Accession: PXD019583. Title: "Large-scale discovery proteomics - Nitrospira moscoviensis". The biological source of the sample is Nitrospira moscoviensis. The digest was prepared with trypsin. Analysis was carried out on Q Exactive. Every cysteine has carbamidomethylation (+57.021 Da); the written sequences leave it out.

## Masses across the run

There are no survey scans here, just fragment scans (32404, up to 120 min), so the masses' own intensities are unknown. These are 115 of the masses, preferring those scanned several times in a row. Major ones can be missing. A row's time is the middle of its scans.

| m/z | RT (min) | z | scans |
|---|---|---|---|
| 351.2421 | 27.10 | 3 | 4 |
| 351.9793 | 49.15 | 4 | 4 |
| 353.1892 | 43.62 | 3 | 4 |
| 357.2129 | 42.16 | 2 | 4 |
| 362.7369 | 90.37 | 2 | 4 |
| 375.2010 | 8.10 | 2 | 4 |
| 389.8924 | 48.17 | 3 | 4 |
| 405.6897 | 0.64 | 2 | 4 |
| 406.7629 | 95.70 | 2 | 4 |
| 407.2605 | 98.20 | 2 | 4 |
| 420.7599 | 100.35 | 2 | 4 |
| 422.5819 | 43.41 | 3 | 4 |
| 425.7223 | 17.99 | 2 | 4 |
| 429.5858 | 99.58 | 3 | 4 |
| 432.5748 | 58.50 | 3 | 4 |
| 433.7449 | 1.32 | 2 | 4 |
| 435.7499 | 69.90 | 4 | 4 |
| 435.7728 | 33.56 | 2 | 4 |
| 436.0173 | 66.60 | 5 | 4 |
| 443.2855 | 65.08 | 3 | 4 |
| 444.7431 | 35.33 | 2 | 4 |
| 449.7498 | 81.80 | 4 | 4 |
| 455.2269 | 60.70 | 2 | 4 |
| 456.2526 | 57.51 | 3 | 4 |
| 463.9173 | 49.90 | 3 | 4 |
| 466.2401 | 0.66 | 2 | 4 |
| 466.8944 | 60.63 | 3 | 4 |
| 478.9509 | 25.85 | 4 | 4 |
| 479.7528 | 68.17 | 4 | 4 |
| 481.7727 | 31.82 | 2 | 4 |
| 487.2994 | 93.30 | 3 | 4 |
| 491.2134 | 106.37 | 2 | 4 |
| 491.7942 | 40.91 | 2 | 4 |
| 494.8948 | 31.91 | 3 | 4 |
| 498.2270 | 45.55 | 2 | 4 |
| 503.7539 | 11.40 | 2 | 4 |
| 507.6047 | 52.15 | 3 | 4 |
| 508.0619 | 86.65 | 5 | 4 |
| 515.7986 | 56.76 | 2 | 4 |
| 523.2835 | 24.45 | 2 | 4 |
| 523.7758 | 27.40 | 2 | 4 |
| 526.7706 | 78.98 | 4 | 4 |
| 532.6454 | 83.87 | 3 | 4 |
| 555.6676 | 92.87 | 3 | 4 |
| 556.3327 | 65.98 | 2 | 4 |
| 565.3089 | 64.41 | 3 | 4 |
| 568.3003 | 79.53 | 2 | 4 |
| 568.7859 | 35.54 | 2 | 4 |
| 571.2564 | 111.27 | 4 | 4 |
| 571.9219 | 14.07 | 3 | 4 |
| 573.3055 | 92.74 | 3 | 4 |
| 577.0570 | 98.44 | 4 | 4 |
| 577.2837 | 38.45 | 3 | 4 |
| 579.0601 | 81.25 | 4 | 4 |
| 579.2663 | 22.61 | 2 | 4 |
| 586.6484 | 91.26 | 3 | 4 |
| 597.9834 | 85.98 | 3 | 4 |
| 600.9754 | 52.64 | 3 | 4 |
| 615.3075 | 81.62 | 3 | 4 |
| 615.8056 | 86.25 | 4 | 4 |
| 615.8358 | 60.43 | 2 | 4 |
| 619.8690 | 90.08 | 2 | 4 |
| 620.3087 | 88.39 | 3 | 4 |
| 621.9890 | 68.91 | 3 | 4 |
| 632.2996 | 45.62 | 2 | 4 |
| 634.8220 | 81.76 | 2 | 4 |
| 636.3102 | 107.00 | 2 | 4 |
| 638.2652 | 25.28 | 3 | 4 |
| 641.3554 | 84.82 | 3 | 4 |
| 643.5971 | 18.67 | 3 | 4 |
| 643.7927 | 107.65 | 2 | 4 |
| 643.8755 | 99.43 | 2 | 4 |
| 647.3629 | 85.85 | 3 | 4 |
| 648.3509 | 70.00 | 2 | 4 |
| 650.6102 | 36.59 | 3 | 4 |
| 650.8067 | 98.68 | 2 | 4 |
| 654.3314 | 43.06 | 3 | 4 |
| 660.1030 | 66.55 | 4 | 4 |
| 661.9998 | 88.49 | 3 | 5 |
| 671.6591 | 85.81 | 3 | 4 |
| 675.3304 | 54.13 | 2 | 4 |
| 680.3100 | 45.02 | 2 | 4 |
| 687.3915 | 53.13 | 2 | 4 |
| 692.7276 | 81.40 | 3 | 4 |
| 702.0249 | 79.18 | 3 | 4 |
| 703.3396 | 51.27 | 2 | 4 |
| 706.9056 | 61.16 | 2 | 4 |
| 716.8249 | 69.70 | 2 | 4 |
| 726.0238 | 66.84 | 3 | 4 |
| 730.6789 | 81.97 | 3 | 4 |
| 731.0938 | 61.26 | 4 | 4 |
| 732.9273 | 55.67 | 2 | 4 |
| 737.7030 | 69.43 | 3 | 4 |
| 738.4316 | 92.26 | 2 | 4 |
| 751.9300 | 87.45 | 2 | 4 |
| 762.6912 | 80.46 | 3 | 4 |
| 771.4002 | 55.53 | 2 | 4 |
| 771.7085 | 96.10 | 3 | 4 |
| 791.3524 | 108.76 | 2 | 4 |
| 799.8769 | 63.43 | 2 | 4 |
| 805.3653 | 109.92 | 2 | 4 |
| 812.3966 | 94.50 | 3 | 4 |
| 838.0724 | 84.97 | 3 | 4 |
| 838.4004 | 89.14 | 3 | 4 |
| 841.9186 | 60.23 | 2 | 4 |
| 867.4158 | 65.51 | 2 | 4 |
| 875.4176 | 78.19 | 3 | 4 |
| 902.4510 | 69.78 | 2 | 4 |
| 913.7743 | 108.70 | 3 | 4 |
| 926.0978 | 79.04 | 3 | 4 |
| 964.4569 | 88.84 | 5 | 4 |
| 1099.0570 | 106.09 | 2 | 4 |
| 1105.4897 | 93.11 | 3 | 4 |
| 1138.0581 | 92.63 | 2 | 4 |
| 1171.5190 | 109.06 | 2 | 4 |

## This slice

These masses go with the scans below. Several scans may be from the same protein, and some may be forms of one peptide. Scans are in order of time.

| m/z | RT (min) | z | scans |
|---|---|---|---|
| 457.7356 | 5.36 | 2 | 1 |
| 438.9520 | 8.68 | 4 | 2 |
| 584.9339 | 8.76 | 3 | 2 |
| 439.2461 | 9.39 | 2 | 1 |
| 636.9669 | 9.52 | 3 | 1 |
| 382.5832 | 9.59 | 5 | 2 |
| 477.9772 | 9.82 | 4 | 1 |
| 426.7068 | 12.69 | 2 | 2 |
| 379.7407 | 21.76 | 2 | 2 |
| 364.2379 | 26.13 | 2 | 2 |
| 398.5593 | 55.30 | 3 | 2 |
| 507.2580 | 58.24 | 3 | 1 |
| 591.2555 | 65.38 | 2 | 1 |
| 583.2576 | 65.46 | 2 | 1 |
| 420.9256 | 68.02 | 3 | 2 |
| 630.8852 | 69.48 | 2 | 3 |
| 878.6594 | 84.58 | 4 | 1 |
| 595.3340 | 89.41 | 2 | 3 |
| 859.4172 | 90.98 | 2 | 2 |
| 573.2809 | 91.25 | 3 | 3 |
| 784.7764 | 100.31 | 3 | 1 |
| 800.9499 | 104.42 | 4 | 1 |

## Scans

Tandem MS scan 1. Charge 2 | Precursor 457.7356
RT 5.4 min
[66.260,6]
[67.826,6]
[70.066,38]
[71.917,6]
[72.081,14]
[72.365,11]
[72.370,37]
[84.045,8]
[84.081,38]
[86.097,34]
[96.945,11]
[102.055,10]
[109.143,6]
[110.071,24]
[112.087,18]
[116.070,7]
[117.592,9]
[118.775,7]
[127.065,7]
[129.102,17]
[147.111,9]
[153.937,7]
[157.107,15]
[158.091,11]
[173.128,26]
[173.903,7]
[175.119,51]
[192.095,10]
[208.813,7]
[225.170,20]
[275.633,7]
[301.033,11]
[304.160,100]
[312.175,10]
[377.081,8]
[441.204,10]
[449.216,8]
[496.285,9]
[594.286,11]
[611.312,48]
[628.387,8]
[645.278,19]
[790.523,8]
Ranked matches:
1) RLPEDER, probability 99%
Source protein: Chlorite dismutase (cld2, A0A0K2GDB5)
Assignments:
304.160 → y2
175.119 → y1
611.312 → b5
70.066 → Imm-P
86.097 → Imm-L/I
645.278 → y5
112.087 → Imm-R-NH3
157.107 → y1-H2O
594.286 → b5-NH3
158.091 → y1-NH3
102.055 → Imm-E
496.285 → b4
84.045 → Imm-E-H2O

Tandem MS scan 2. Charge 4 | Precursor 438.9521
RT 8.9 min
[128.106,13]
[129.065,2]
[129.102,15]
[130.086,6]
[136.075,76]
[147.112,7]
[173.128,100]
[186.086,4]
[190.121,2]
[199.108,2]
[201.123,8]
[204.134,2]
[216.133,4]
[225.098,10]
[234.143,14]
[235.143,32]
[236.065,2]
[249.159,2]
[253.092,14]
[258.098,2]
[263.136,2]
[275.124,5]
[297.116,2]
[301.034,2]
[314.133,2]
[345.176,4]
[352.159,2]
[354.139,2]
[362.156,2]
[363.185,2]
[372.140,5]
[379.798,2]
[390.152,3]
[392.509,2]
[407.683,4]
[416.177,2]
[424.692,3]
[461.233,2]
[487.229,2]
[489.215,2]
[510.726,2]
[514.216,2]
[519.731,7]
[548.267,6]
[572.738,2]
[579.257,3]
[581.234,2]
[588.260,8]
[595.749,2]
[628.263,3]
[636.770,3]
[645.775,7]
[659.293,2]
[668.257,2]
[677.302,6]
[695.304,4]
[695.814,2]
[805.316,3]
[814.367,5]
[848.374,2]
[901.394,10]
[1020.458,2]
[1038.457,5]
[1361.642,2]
Ranked matches:
1) SIYVDHHSHEGQESK, probability 99%
Source protein: Chlorite dismutase (cld2, A0A0K2GDB5)
Assignments:
173.128 → a2
136.075 → Imm-Y
235.143 → internal-YV-CO
129.102 → y1-H2O
253.092 → internal-DH
234.143 → y2
901.394 → y8
225.098 → internal-HS
201.123 → b2
588.260 → y10 2+
147.112 → y1
519.731 → y9 2+
645.775 → y11 2+
677.302 → y6
130.086 → y1-NH3
548.267 → y5
814.367 → y7
1038.457 → y9
275.124 → internal-HH
345.176 → y3-H2O
216.133 → y2-H2O
407.683 → y7 2+
186.086 → internal-GQ
695.304 → y12 2+
579.257 → y10-H2O 2+
636.770 → y11-H2O 2+
390.152 → internal-DHH
695.814 → b12 2+
510.726 → y9-H2O 2+
352.159 → internal-VDH
659.293 → y6-H2O
392.509 → y10 3+
362.156 → internal-HHS
263.136 → internal-YV
489.215 → internal-VDHH
1020.458 → y9-H2O
363.185 → y3
354.139 → internal-SHE

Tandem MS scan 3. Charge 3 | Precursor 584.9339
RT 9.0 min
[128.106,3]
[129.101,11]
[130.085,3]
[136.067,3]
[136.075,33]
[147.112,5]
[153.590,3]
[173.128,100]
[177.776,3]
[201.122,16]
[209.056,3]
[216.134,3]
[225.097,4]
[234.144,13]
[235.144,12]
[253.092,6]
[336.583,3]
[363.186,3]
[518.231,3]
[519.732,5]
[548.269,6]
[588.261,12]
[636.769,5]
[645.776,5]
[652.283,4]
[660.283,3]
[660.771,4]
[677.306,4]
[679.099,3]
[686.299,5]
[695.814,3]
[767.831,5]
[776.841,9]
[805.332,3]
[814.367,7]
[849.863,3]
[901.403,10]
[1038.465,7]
Same neutral mass as scan 2, in a different charge state and at about the same time. Shared peaks include scan 2's y5, y6, y7, y8, y9, y9 2+, y10 2+ and y11 2+.
Ranked matches:
1) SIYVDHHSHEGQESK, probability 99%
Source protein: Chlorite dismutase (cld2, A0A0K2GDB5)
Assignments:
173.128 → a2
136.075 → Imm-Y
201.122 → b2
234.144 → y2
588.261 → y10 2+
129.101 → y1-H2O
901.403 → y8
776.841 → y13 2+
1038.465 → y9
814.367 → y7
253.092 → internal-DH
548.269 → y5
519.732 → y9 2+
636.769 → y11-H2O 2+
645.776 → y11 2+
767.831 → y13-H2O 2+
686.299 → y12-H2O 2+
147.112 → y1
677.306 → y6
225.097 → internal-HS
518.231 → y13 3+
130.085 → y1-NH3
216.134 → y2-H2O
695.814 → b12 2+
363.186 → y3
660.283 → y6-NH3

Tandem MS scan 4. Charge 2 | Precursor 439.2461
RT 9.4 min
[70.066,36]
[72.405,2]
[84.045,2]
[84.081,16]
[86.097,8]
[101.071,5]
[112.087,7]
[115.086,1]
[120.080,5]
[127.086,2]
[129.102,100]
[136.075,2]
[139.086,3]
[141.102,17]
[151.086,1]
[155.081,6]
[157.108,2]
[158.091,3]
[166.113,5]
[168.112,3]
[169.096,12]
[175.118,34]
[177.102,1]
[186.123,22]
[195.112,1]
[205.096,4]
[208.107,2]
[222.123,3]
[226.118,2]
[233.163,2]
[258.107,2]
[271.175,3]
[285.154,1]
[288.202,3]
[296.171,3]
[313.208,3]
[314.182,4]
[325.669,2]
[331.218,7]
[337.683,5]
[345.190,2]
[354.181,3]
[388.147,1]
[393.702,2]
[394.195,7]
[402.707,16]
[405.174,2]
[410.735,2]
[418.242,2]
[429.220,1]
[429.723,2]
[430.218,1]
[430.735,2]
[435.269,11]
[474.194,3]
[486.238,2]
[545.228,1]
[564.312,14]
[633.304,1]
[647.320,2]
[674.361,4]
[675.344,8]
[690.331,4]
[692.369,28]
Ranked matches:
1) GKQEFIR, probability 99%
Source protein: Chlorite dismutase (cld2, A0A0K2GDB5)
Assignments:
175.118 → y1
692.369 → y5
186.123 → b2
84.081 → Imm-K-NH3
564.312 → y4
169.096 → b2-NH3
435.269 → y3
675.344 → y5-NH3
86.097 → Imm-L/I
112.087 → Imm-R-NH3
120.080 → Imm-F
101.071 → Imm-Q
337.683 → y5-H2O 2+
674.361 → y5-H2O
314.182 → b3
158.091 → y1-NH3
288.202 → y2
168.112 → b2-H2O
296.171 → b3-H2O
271.175 → y2-NH3
84.045 → Imm-E-H2O
410.735 → y6 2+
430.735 → precursor-NH3 2+
157.108 → y1-H2O
418.242 → y3-NH3
405.174 → internal-QEF

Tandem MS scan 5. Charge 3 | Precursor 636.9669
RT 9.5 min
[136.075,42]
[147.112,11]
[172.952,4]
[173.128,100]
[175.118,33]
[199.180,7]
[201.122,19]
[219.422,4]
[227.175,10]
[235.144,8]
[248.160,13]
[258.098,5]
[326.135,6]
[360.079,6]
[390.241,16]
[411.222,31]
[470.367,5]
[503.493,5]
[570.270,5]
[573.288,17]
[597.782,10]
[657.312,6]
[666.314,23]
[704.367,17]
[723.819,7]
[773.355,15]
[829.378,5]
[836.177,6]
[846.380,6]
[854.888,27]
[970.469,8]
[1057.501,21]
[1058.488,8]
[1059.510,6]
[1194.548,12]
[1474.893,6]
Against scan 3, the neutral mass is about 156.10 Da heavier. The peaks in common include scan 3's b2. Shifted by that mass: scan 3's y2 to 390.241 (y3 here), y5 to 704.367 (y6 here), y7 to 970.469 (y8 here), y8 to 1057.501 (y9 here), y9 to 1194.548 (y10 here).
Ranked matches:
1) SIYVDHHSHEGQESKR, probability 99%
Source protein: Chlorite dismutase (cld2, A0A0K2GDB5)
Assignments:
173.128 → a2
136.075 → Imm-Y
175.118 → y1
854.888 → y14 2+
666.314 → y11 2+
1057.501 → y9
201.122 → b2
704.367 → y6
390.241 → y3
773.355 → y13 2+
1194.548 → y10
597.782 → y10 2+
970.469 → y8
1058.488 → b9-H2O
723.819 → y12 2+
657.312 → y11-H2O 2+
846.380 → y14-NH3 2+

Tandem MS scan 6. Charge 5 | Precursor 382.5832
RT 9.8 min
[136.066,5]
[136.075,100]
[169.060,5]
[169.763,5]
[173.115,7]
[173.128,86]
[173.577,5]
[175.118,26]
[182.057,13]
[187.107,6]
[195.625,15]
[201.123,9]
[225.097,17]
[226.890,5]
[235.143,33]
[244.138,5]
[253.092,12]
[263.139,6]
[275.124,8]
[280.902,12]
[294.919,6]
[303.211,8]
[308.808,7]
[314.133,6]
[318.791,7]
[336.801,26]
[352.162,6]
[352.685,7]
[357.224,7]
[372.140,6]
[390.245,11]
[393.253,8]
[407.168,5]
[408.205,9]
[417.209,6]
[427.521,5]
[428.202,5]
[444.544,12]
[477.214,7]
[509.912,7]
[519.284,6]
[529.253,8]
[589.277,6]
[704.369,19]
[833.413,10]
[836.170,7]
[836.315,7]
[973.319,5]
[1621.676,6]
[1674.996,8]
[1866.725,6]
Same neutral mass as scan 5, in a different charge state and at about the same time. Recurring here: that scan's b2, y1, y3 and y6.
Ranked matches:
1) SIYVDHHSHEGQESKR, probability 99%
Source protein: Chlorite dismutase (cld2, A0A0K2GDB5)
Assignments:
136.075 → Imm-Y
173.128 → a2
235.143 → internal-YV-CO
175.118 → y1
704.369 → y6
225.097 → internal-HS
195.625 → y3 2+
253.092 → internal-DH
444.544 → y11 3+
390.245 → y3
833.413 → y7
201.123 → b2
408.205 → y7-H2O 2+
303.211 → y2
275.124 → internal-HH
529.253 → y9 2+
352.685 → y6 2+
417.209 → y7 2+
589.277 → y10-NH3 2+
519.284 → y4
263.139 → internal-YV
352.162 → internal-VDH

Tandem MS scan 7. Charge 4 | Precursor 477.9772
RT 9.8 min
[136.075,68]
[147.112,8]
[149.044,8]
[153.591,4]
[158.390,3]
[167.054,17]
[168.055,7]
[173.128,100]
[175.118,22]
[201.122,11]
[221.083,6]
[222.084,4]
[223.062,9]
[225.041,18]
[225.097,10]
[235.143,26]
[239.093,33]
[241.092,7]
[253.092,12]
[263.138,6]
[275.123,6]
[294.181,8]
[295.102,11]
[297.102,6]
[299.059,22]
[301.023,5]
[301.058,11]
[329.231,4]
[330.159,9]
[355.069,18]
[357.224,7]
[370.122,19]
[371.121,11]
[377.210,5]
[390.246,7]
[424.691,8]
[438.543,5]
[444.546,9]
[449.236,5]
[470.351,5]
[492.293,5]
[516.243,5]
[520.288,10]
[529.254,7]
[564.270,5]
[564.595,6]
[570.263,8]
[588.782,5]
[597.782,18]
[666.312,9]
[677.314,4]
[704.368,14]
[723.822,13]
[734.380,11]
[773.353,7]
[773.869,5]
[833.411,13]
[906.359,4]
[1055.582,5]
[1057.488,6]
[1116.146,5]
The same neutral mass as scan 6, in a different charge state and at about the same time. The peaks in common include scan 6's b2, y1, y3, y6, y7, y9 2+ and y11 3+.
Ranked matches:
1) SIYVDHHSHEGQESKR, probability 99%
Source protein: Chlorite dismutase (cld2, A0A0K2GDB5)
Assignments:
173.128 → a2
136.075 → Imm-Y
235.143 → internal-YV-CO
175.118 → y1
597.782 → y10 2+
704.368 → y6
723.822 → y12 2+
833.411 → y7
253.092 → internal-DH
201.122 → b2
225.097 → internal-HS
666.312 → y11 2+
444.546 → y11 3+
570.263 → y14 3+
773.353 → y13 2+
529.254 → y9 2+
390.246 → y3
1057.488 → y9
263.138 → internal-YV
275.123 → internal-HH
588.782 → y10-H2O 2+

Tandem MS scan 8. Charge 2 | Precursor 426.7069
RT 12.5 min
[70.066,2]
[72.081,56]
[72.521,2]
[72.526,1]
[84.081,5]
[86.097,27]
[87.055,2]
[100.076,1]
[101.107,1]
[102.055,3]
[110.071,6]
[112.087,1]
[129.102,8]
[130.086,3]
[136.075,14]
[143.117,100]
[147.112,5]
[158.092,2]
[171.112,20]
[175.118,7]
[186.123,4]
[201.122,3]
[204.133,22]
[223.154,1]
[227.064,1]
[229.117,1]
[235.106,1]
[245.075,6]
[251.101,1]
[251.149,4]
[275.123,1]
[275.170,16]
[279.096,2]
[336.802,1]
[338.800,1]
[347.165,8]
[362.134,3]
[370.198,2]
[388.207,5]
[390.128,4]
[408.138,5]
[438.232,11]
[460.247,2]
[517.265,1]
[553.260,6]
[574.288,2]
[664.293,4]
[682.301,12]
Ranked matches:
1) AVEDYAGK, probability 99%
Source protein: Chlorite dismutase (cld2, A0A0K2GDB5)
Assignments:
143.117 → a2
72.081 → Imm-V
204.133 → y2
171.112 → b2
275.170 → y3
136.075 → Imm-Y
682.301 → y6
438.232 → y4
129.102 → y1-H2O
245.075 → internal-ED
553.260 → y5
147.112 → y1
84.081 → Imm-K-NH3
408.138 → internal-EDY
186.123 → y2-H2O
664.293 → y6-H2O
390.128 → internal-EDY-H2O
201.122 → internal-VE-CO
102.055 → Imm-E
130.086 → y1-NH3
279.096 → internal-DY
251.101 → internal-DY-CO
229.117 → internal-VE
227.064 → internal-ED-H2O
235.106 → internal-YA
101.107 → Imm-K
Likely interfering peptide: LHHISNGGLGDR, 3+, precursor 425.89. Ions: y1 175.118, b2 251.149, y3 347.165, b3 388.207, y4 460.247, y6 574.288

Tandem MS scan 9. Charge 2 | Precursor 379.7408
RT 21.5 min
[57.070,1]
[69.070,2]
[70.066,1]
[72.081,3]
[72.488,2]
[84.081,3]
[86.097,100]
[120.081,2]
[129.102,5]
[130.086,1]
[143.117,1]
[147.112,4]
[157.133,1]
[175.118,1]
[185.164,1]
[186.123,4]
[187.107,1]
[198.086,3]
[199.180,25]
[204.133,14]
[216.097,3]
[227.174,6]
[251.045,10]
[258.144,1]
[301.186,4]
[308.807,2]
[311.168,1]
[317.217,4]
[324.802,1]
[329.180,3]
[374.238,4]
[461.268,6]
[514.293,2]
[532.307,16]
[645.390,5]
Ranked matches:
1) ILASGLGK, probability 99%
Source protein: Chlorite dismutase (cld2, A0A0K2GDB5)
Assignments:
86.097 → Imm-L/I
199.180 → a2
532.307 → y6
204.133 → y2
227.174 → b2
461.268 → y5
129.102 → y1-H2O
645.390 → y7
374.238 → y4
186.123 → y2-H2O
317.217 → y3
147.112 → y1
84.081 → Imm-K-NH3
198.086 → internal-ASG-H2O
216.097 → internal-ASG
329.180 → internal-LASG
514.293 → y6-H2O
258.144 → y6-NH3 2+
130.086 → y1-NH3
187.107 → y2-NH3

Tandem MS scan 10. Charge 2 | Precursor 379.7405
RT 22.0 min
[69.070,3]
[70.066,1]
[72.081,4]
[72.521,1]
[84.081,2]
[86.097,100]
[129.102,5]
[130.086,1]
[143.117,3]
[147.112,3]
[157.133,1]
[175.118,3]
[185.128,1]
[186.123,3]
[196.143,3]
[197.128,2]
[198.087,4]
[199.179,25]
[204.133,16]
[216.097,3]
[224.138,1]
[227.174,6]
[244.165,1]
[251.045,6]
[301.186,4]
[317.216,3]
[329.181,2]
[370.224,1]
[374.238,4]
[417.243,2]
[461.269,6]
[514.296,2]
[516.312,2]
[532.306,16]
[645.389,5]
The same precursor as scan 9 and at about the same time. The peaks in common include scan 9's b2, y1, y2, y3, y4, y5, y6 and y7.
Ranked matches:
1) ILASGLGK, probability 99%
Source protein: Chlorite dismutase (cld2, A0A0K2GDB5)
Assignments:
86.097 → Imm-L/I
199.179 → a2
532.306 → y6
204.133 → y2
227.174 → b2
461.269 → y5
129.102 → y1-H2O
645.389 → y7
374.238 → y4
198.087 → internal-ASG-H2O
147.112 → y1
186.123 → y2-H2O
317.216 → y3
216.097 → internal-ASG
329.181 → internal-LASG
84.081 → Imm-K-NH3
514.296 → y6-H2O
130.086 → y1-NH3
157.133 → internal-LA-CO
185.128 → internal-LA

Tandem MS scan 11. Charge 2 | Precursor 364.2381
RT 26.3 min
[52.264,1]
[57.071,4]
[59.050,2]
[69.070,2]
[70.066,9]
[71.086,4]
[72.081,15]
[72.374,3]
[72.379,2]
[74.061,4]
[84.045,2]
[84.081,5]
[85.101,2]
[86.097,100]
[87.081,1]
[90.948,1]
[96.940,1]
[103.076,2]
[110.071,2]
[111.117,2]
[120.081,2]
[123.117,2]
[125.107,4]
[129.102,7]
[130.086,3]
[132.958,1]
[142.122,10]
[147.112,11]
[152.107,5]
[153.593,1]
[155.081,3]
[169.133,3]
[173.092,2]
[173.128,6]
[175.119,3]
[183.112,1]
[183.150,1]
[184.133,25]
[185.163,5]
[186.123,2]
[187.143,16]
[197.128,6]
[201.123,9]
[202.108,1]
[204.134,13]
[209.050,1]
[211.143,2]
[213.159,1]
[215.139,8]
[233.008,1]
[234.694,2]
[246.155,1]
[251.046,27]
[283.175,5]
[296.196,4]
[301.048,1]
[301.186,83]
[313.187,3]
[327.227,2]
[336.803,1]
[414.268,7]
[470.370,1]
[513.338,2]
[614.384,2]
Ranked matches:
1) LTVIPGK, probability 99%
Source protein: Chlorite dismutase (cld2, A0A0K2GDB5)
Assignments:
86.097 → Imm-L/I
301.186 → y3
187.143 → a2
72.081 → Imm-V
204.134 → y2
147.112 → y1
70.066 → Imm-P
201.123 → internal-TV
215.139 → b2
414.268 → y4
129.102 → y1-H2O
197.128 → b2-H2O
173.128 → internal-TV-CO
283.175 → y3-H2O
185.163 → internal-VI-CO
84.081 → Imm-K-NH3
74.061 → Imm-T
296.196 → b3-H2O
130.086 → y1-NH3
155.081 → internal-PG
513.338 → y5
186.123 → y2-H2O
211.143 → internal-IP
614.384 → y6
213.159 → internal-VI
183.112 → internal-TV-H2O
183.150 → internal-IP-CO

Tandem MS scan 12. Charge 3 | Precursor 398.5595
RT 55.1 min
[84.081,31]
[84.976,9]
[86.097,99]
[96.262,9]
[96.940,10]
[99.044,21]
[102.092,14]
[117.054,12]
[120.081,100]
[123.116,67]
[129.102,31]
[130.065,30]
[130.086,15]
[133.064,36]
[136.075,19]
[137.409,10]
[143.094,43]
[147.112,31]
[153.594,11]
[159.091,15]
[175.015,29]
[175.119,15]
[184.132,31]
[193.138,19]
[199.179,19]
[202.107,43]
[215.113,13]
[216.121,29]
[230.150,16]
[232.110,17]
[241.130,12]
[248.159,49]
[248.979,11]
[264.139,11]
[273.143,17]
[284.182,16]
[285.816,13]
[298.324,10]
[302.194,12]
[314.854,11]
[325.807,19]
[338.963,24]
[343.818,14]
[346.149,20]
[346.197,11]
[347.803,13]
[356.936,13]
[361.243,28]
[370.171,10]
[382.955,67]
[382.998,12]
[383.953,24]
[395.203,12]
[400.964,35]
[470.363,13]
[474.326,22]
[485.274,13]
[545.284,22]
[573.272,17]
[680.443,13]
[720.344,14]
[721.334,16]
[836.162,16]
Ranked matches:
1) TREWFLLTK, probability 99%
Source protein: Chlorite dismutase (cld2, A0A0K2GDB5)
Assignments:
120.081 → Imm-F
86.097 → Imm-L/I
248.159 → y2
84.081 → Imm-K-NH3
147.112 → y1
129.102 → y1-H2O
361.243 → y3
545.284 → a4
474.326 → y4
573.272 → b4
230.150 → y2-H2O
130.086 → y1-NH3
159.091 → Imm-W
720.344 → b5
302.194 → y5-H2O 2+
241.130 → b2-NH3
370.171 → b3-NH3

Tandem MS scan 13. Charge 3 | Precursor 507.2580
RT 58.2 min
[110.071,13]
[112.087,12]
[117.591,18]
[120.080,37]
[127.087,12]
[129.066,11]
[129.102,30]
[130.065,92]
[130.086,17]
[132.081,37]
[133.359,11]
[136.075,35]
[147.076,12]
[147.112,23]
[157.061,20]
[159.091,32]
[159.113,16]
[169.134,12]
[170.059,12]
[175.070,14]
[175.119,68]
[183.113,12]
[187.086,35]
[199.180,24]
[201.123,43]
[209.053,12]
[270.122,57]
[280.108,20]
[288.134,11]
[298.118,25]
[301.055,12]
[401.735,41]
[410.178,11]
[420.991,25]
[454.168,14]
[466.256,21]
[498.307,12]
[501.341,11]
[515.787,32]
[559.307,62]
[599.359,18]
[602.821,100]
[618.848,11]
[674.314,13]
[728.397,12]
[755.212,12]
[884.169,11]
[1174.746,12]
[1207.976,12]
Ranked matches:
1) EWSSVEWTAIRR, probability 99%
Source protein: ABC transporter domain-containing protein (NITMOv2_0966, A0A0K2G8W3)
Assignments:
602.821 → y10 2+
175.119 → y1
559.307 → y9 2+
401.735 → y6 2+
515.787 → y8 2+
159.091 → Imm-W
298.118 → b2-H2O
466.256 → y7 2+
599.359 → y5-NH3
112.087 → Imm-R-NH3
498.307 → y4-NH3
288.134 → a2

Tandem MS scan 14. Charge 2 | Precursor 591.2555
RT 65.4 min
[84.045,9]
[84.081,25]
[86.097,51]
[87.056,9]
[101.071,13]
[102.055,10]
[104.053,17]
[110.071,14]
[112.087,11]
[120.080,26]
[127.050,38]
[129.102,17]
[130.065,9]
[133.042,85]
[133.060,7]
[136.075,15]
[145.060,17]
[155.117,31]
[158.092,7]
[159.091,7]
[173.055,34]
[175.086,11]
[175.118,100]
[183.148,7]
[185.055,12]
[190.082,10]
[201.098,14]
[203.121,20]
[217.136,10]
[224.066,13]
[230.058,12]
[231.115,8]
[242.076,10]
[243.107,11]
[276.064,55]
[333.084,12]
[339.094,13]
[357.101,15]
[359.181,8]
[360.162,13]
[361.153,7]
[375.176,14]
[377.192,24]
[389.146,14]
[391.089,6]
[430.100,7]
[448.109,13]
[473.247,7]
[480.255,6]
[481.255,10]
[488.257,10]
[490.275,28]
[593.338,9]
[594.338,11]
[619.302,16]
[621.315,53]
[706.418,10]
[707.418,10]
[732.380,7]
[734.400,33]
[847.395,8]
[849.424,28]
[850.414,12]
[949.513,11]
Ranked matches:
1) GDCDIMLW[+15.9949]R, probability 98%
Source protein: Chlorite dismutase (cld2, A0A0K2GDB5)
Assignments:
175.118 → y1
133.042 → Imm-C(cam)
621.315 → y4
86.097 → Imm-L/I
173.055 → b2
734.400 → y5
849.424 → y6
490.275 → y3
377.192 → y2
104.053 → Imm-M
145.060 → a2
389.146 → internal-CDI
360.162 → y2-NH3
448.109 → b4
333.084 → b3
112.087 → Imm-R-NH3
359.181 → y2-H2O
159.091 → Imm-W
473.247 → y3-NH3
158.092 → y1-NH3
430.100 → b4-H2O
391.089 → internal-DCD

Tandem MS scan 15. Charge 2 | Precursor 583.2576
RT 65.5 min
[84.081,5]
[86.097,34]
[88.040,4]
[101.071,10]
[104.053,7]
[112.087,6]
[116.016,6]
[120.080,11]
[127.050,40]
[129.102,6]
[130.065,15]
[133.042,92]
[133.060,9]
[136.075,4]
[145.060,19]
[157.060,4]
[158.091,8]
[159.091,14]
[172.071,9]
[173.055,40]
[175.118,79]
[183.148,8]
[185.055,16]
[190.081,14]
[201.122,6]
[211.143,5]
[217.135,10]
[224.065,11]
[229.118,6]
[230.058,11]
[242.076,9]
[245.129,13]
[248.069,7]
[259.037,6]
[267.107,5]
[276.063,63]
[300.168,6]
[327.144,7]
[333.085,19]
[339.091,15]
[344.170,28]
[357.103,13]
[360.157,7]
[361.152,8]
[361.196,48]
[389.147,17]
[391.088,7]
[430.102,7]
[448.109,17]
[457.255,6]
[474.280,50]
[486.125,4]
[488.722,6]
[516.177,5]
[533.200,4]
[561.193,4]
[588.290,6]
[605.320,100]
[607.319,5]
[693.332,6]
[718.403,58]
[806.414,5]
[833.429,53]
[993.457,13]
Relative to scan 14, this peptide measures about 16.00 Da lighter. Recurring here: that scan's b2, b3, b4 and y1. Moved by the same mass: scan 14's y2 to 361.196, y3 to 474.280, y4 to 605.320, y5 to 718.403, y6 to 833.429.
Ranked matches:
1) GDCDIMLWR, probability 99%
Source protein: Chlorite dismutase (cld2, A0A0K2GDB5)
Assignments:
605.320 → y4
133.042 → Imm-C(cam)
175.118 → y1
276.063 → internal-DC
718.403 → y5
833.429 → y6
474.280 → y3
361.196 → y2
173.055 → b2
86.097 → Imm-L/I
344.170 → y2-NH3
145.060 → a2
333.085 → b3
389.147 → internal-CDI
448.109 → b4
159.091 → Imm-W
993.457 → y7
245.129 → internal-IM
217.135 → internal-IM-CO
158.091 → y1-NH3
391.088 → internal-DCD
360.157 → internal-DIM
104.053 → Imm-M
248.069 → internal-DC-CO
430.102 → b4-H2O
112.087 → Imm-R-NH3
588.290 → y4-NH3
457.255 → y3-NH3
201.122 → internal-DI-CO
229.118 → internal-DI
488.722 → y7-NH3 2+
300.168 → internal-LW
533.200 → a5
561.193 → b5
88.040 → Imm-D

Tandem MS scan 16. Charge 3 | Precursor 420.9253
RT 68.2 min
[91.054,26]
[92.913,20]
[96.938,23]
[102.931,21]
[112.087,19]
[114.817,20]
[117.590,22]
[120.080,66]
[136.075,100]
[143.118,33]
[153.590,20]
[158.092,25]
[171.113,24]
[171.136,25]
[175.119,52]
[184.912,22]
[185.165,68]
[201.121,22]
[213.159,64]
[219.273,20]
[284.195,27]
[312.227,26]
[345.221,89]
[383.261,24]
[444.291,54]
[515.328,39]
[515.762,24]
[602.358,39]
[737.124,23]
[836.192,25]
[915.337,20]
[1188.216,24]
Ranked matches:
1) VLVIAYSAVGIR, probability 99%
Source protein: Chlorite dismutase (cld2, A0A0K2GDB5)
Assignments:
136.075 → Imm-Y
345.221 → y3
185.165 → a2
213.159 → b2
444.291 → y4
175.119 → y1
515.328 → y5
602.358 → y6
143.118 → internal-AV-CO
284.195 → internal-VIA
312.227 → b3
158.092 → y1-NH3
171.113 → internal-AV
112.087 → Imm-R-NH3

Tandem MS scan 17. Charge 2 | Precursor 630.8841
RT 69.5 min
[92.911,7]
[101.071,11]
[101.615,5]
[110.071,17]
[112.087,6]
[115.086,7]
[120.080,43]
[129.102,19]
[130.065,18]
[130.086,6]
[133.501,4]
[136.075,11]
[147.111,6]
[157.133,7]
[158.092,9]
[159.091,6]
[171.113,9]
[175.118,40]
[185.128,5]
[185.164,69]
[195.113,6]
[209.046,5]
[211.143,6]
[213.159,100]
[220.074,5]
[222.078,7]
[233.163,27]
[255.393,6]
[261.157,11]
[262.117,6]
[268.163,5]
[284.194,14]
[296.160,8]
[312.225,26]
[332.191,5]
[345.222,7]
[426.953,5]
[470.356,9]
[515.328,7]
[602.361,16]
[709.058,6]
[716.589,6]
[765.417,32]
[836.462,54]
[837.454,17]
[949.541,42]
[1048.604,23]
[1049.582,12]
Same neutral mass as scan 16, at another charge. Shared peaks include that scan's b2, b3, y1, y3, y5 and y6.
Ranked matches:
1) VLVIAYSAVGIR, probability 99%
Source protein: Chlorite dismutase (cld2, A0A0K2GDB5)
Assignments:
213.159 → b2
185.164 → a2
836.462 → y8
949.541 → y9
175.118 → y1
765.417 → y7
312.225 → b3
1048.604 → y10
602.361 → y6
284.194 → internal-VIA
136.075 → Imm-Y
158.092 → y1-NH3
171.113 → internal-AV
345.222 → y3
515.328 → y5
157.133 → internal-IA-CO
112.087 → Imm-R-NH3
185.128 → internal-IA

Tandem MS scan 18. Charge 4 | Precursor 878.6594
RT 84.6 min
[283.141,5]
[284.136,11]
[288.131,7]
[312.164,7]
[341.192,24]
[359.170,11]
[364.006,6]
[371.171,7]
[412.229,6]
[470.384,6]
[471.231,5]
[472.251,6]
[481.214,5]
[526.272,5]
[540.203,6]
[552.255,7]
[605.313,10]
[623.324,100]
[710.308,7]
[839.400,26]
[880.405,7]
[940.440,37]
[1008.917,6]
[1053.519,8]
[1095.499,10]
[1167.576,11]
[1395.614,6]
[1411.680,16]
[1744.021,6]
Ranked matches: no reliable match

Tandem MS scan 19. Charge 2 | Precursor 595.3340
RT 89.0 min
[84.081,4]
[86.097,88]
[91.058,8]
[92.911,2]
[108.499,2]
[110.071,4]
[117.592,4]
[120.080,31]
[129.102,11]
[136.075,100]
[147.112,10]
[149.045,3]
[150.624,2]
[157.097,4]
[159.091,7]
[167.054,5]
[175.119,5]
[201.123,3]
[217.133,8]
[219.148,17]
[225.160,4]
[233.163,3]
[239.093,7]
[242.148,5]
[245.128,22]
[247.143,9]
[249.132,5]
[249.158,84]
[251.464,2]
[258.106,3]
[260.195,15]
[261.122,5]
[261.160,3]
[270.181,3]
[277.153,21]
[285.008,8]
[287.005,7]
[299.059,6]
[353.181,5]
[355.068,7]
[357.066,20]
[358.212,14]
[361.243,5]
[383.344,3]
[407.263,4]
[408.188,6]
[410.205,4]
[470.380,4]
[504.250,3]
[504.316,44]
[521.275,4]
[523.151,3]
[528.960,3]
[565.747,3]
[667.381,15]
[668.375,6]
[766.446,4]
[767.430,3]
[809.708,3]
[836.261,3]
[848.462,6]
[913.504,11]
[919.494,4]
Ranked matches:
1) YIFVYPFLK, probability 99%
Source protein: Chlorite dismutase (cld2, A0A0K2GDB5)
Assignments:
136.075 → Imm-Y
86.097 → Imm-L/I
249.158 → a2
504.316 → y4
120.080 → Imm-F
245.128 → internal-PF
277.153 → b2
219.148 → internal-FV-CO
667.381 → y5
260.195 → y2
358.212 → internal-PFL
913.504 → y7
129.102 → y1-H2O
147.112 → y1
247.143 → internal-FV
217.133 → internal-PF-CO
408.188 → internal-YPF
261.122 → internal-YP
84.081 → Imm-K-NH3
407.263 → y3
410.205 → internal-FVY
521.275 → internal-YPFL
766.446 → y6
233.163 → internal-IF-CO
261.160 → internal-IF

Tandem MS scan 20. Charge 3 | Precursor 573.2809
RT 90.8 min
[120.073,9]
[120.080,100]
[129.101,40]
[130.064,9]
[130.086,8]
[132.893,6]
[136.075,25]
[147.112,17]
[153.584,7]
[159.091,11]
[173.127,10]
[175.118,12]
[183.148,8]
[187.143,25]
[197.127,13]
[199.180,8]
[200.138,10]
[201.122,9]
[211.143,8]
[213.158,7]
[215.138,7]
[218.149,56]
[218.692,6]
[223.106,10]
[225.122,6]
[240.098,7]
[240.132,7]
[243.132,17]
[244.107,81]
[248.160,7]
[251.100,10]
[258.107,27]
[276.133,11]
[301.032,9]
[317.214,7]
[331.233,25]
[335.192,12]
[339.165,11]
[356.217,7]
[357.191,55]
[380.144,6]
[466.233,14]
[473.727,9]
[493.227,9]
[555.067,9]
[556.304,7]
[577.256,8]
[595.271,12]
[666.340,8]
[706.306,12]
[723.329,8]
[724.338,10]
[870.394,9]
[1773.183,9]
Ranked matches:
1) ISYELELFQEMSTK, probability 99%
Source protein: Chlorite dismutase (cld2, A0A0K2GDB5)
Assignments:
120.080 → Imm-F
129.101 → y1-H2O
136.075 → Imm-Y
147.112 → y1
466.233 → y4
335.192 → y3
595.271 → y5
706.306 → y6-NH3
159.091 → y3-H2O 2+
173.127 → a2
493.227 → b4
201.122 → b2
870.394 → y7
130.086 → y1-NH3
723.329 → y6
577.256 → y5-H2O
356.217 → internal-LEL
248.160 → y2
380.144 → internal-SYE

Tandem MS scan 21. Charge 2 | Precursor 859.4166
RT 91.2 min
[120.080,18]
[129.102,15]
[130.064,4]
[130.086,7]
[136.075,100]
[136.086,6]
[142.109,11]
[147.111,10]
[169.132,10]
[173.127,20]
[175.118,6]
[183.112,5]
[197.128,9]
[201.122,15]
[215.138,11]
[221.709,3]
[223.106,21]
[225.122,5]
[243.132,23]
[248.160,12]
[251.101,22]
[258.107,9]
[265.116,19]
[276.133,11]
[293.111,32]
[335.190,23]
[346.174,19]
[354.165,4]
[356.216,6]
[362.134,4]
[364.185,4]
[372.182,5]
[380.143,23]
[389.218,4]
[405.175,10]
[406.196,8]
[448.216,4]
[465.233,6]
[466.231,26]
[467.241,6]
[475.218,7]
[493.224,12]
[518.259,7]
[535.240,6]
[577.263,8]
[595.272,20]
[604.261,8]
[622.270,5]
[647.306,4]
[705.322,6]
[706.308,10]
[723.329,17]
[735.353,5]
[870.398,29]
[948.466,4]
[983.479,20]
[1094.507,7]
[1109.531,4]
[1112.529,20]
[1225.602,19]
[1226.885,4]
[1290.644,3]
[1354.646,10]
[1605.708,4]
The same neutral mass as scan 20, at another charge and at about the same time. The peaks in common include scan 20's b4, y1, y2, y3, y4, y5, y6 and y7.
Ranked matches:
1) ISYELELFQEMSTK, probability 99%
Source protein: Chlorite dismutase (cld2, A0A0K2GDB5)
Assignments:
136.075 → Imm-Y
293.111 → internal-YE
870.398 → y7
466.231 → y4
243.132 → internal-EL
335.190 → y3
380.143 → internal-SYE
251.101 → internal-SY
223.106 → internal-SY-CO
983.479 → y8
1112.529 → y9
595.272 → y5
173.127 → a2
346.174 → b3-H2O
265.116 → internal-YE-CO
1225.602 → y10
120.080 → Imm-F
723.329 → y6
201.122 → b2
129.102 → y1-H2O
248.160 → y2
493.224 → b4
276.133 → internal-FQ
215.138 → internal-EL-CO
405.175 → internal-FQE
147.111 → y1
706.308 → y6-NH3
1354.646 → y11
258.107 → internal-QE
577.263 → y5-H2O
406.196 → internal-YEL
475.218 → b4-H2O
518.259 → internal-ELFQ
1094.507 → y9-H2O
130.086 → y1-NH3
356.216 → internal-LEL
465.233 → a4
535.240 → internal-YELE
705.322 → y6-H2O
183.112 → b2-H2O
225.122 → internal-EL-H2O
735.353 → b6
362.134 → internal-SYE-H2O
389.218 → internal-LFQ
364.185 → b3
448.216 → y4-H2O

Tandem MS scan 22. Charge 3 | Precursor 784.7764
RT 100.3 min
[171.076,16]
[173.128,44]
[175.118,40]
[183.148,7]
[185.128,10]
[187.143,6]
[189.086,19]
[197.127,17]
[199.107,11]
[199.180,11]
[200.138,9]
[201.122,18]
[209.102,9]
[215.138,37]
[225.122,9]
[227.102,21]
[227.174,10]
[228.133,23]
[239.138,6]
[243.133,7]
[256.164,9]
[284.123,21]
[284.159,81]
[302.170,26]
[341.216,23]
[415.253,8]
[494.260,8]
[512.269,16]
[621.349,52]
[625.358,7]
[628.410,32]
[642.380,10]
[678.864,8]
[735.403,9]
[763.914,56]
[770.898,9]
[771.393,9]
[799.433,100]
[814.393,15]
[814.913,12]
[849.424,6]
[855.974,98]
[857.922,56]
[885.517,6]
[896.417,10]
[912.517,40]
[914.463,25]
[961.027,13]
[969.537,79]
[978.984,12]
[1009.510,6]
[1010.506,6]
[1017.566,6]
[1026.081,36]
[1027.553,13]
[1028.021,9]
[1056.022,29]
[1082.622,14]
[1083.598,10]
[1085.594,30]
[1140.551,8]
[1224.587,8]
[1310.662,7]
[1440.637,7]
Ranked matches:
1) STLLNLIAGLDRPTSGDIVLAGR, probability 99%
Source protein: ABC transporter domain-containing protein (NITMOv2_0966, A0A0K2G8W3)
Assignments:
799.433 → y16 2+
855.974 → y17 2+
284.159 → b3-H2O
969.537 → y19 2+
763.914 → y15 2+
621.349 → y12 2+
175.118 → y1
912.517 → y18 2+
215.138 → internal-TL
1026.081 → y20 2+
628.410 → y6
1085.594 → y11
302.170 → b3
341.216 → internal-LLN
228.133 → internal-LN
189.086 → b2
197.127 → internal-TL-H2O
171.076 → b2-H2O
512.269 → b5-NH3
1082.622 → y21 2+
961.027 → y19-NH3 2+
199.180 → internal-LL-CO
199.107 → internal-PT
642.380 → b6
227.174 → internal-LL
185.128 → internal-IA
735.403 → y14 2+
200.138 → internal-LN-CO
415.253 → b4
678.864 → y13 2+
625.358 → b6-NH3
1017.566 → y20-NH3 2+
187.143 → internal-TL-CO

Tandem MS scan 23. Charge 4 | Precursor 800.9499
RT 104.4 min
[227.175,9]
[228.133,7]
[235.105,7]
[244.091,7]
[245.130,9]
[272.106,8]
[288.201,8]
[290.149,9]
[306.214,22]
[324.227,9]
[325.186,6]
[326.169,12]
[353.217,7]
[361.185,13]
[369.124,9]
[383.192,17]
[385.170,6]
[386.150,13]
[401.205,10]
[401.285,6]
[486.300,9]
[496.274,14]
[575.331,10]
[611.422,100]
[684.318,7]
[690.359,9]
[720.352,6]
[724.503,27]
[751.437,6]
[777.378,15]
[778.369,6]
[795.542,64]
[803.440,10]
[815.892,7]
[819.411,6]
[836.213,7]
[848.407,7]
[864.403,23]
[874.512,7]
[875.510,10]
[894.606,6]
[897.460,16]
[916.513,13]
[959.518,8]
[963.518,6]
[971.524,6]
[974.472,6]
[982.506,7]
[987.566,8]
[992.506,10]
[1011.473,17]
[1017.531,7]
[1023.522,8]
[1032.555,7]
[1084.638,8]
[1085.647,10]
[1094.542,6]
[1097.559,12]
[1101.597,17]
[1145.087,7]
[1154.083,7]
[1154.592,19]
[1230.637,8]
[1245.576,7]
Ranked matches:
1) ETIGIVFQAFHLVHGLTAEENVALPLLLR, probability 90%
Source protein: ABC transporter domain-containing protein (NITMOv2_0966, A0A0K2G8W3)
Assignments:
611.422 → y5
795.542 → y7
724.503 → y6
306.214 → y5 2+
383.192 → b4-H2O
496.274 → b5-H2O
326.169 → b3-H2O
401.205 → b4
227.175 → internal-LL
324.227 → internal-LPL
1230.637 → b23-NH3 2+
288.201 → y2
959.518 → b9
1032.555 → b19 2+
244.091 → internal-EN
1145.087 → b21-H2O 2+
1154.083 → b21 2+
401.285 → y3
894.606 → y8

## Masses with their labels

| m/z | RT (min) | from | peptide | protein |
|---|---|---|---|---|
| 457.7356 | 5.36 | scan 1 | RLPEDER | cld2 |
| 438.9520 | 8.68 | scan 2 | SIYVDHHSHEGQESK | cld2 |
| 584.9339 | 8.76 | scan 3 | SIYVDHHSHEGQESK | cld2 |
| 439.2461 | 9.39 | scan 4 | GKQEFIR | cld2 |
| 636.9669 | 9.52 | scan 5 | SIYVDHHSHEGQESKR | cld2 |
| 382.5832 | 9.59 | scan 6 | SIYVDHHSHEGQESKR | cld2 |
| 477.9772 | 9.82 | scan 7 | SIYVDHHSHEGQESKR | cld2 |
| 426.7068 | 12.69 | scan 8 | AVEDYAGK | cld2 |
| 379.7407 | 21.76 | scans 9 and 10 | ILASGLGK | cld2 |
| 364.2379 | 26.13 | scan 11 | LTVIPGK | cld2 |
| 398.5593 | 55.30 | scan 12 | TREWFLLTK | cld2 |
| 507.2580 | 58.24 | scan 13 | EWSSVEWTAIRR | ABC transporter domain-containing protein (A0A0K2G8W3) |
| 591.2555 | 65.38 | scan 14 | GDCDIMLW[+15.9949]R | cld2 |
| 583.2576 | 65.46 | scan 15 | GDCDIMLWR | cld2 |
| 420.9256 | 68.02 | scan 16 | VLVIAYSAVGIR | cld2 |
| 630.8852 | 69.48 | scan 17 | VLVIAYSAVGIR | cld2 |
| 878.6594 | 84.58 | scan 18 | unknown | - |
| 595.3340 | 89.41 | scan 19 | YIFVYPFLK | cld2 |
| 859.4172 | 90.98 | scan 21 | ISYELELFQEMSTK | cld2 |
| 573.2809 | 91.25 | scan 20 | ISYELELFQEMSTK | cld2 |
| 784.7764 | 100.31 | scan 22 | STLLNLIAGLDRPTSGDIVLAGR | ABC transporter domain-containing protein (A0A0K2G8W3) |
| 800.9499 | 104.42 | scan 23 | ETIGIVFQAFHLVHGLTAEENVALPLLLR | ABC transporter domain-containing protein (A0A0K2G8W3) |

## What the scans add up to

- Scans 1, 2, 3, 4, 5, 6, 7, 8, 9, 10, 11, 12, 14, 15, 16, 17, 19, 20 and 21: 12 peptides of Chlorite dismutase (cld2, A0A0K2GDB5). These scans cover residues 31-37, 40-97, 112-134 and 137-154 of its 240 residues.
- Scans 13, 22 and 23: 3 peptides of ABC transporter domain-containing protein (NITMOv2_0966, A0A0K2G8W3). These scans cover residues 45-67 and 71-111 of its 232 residues.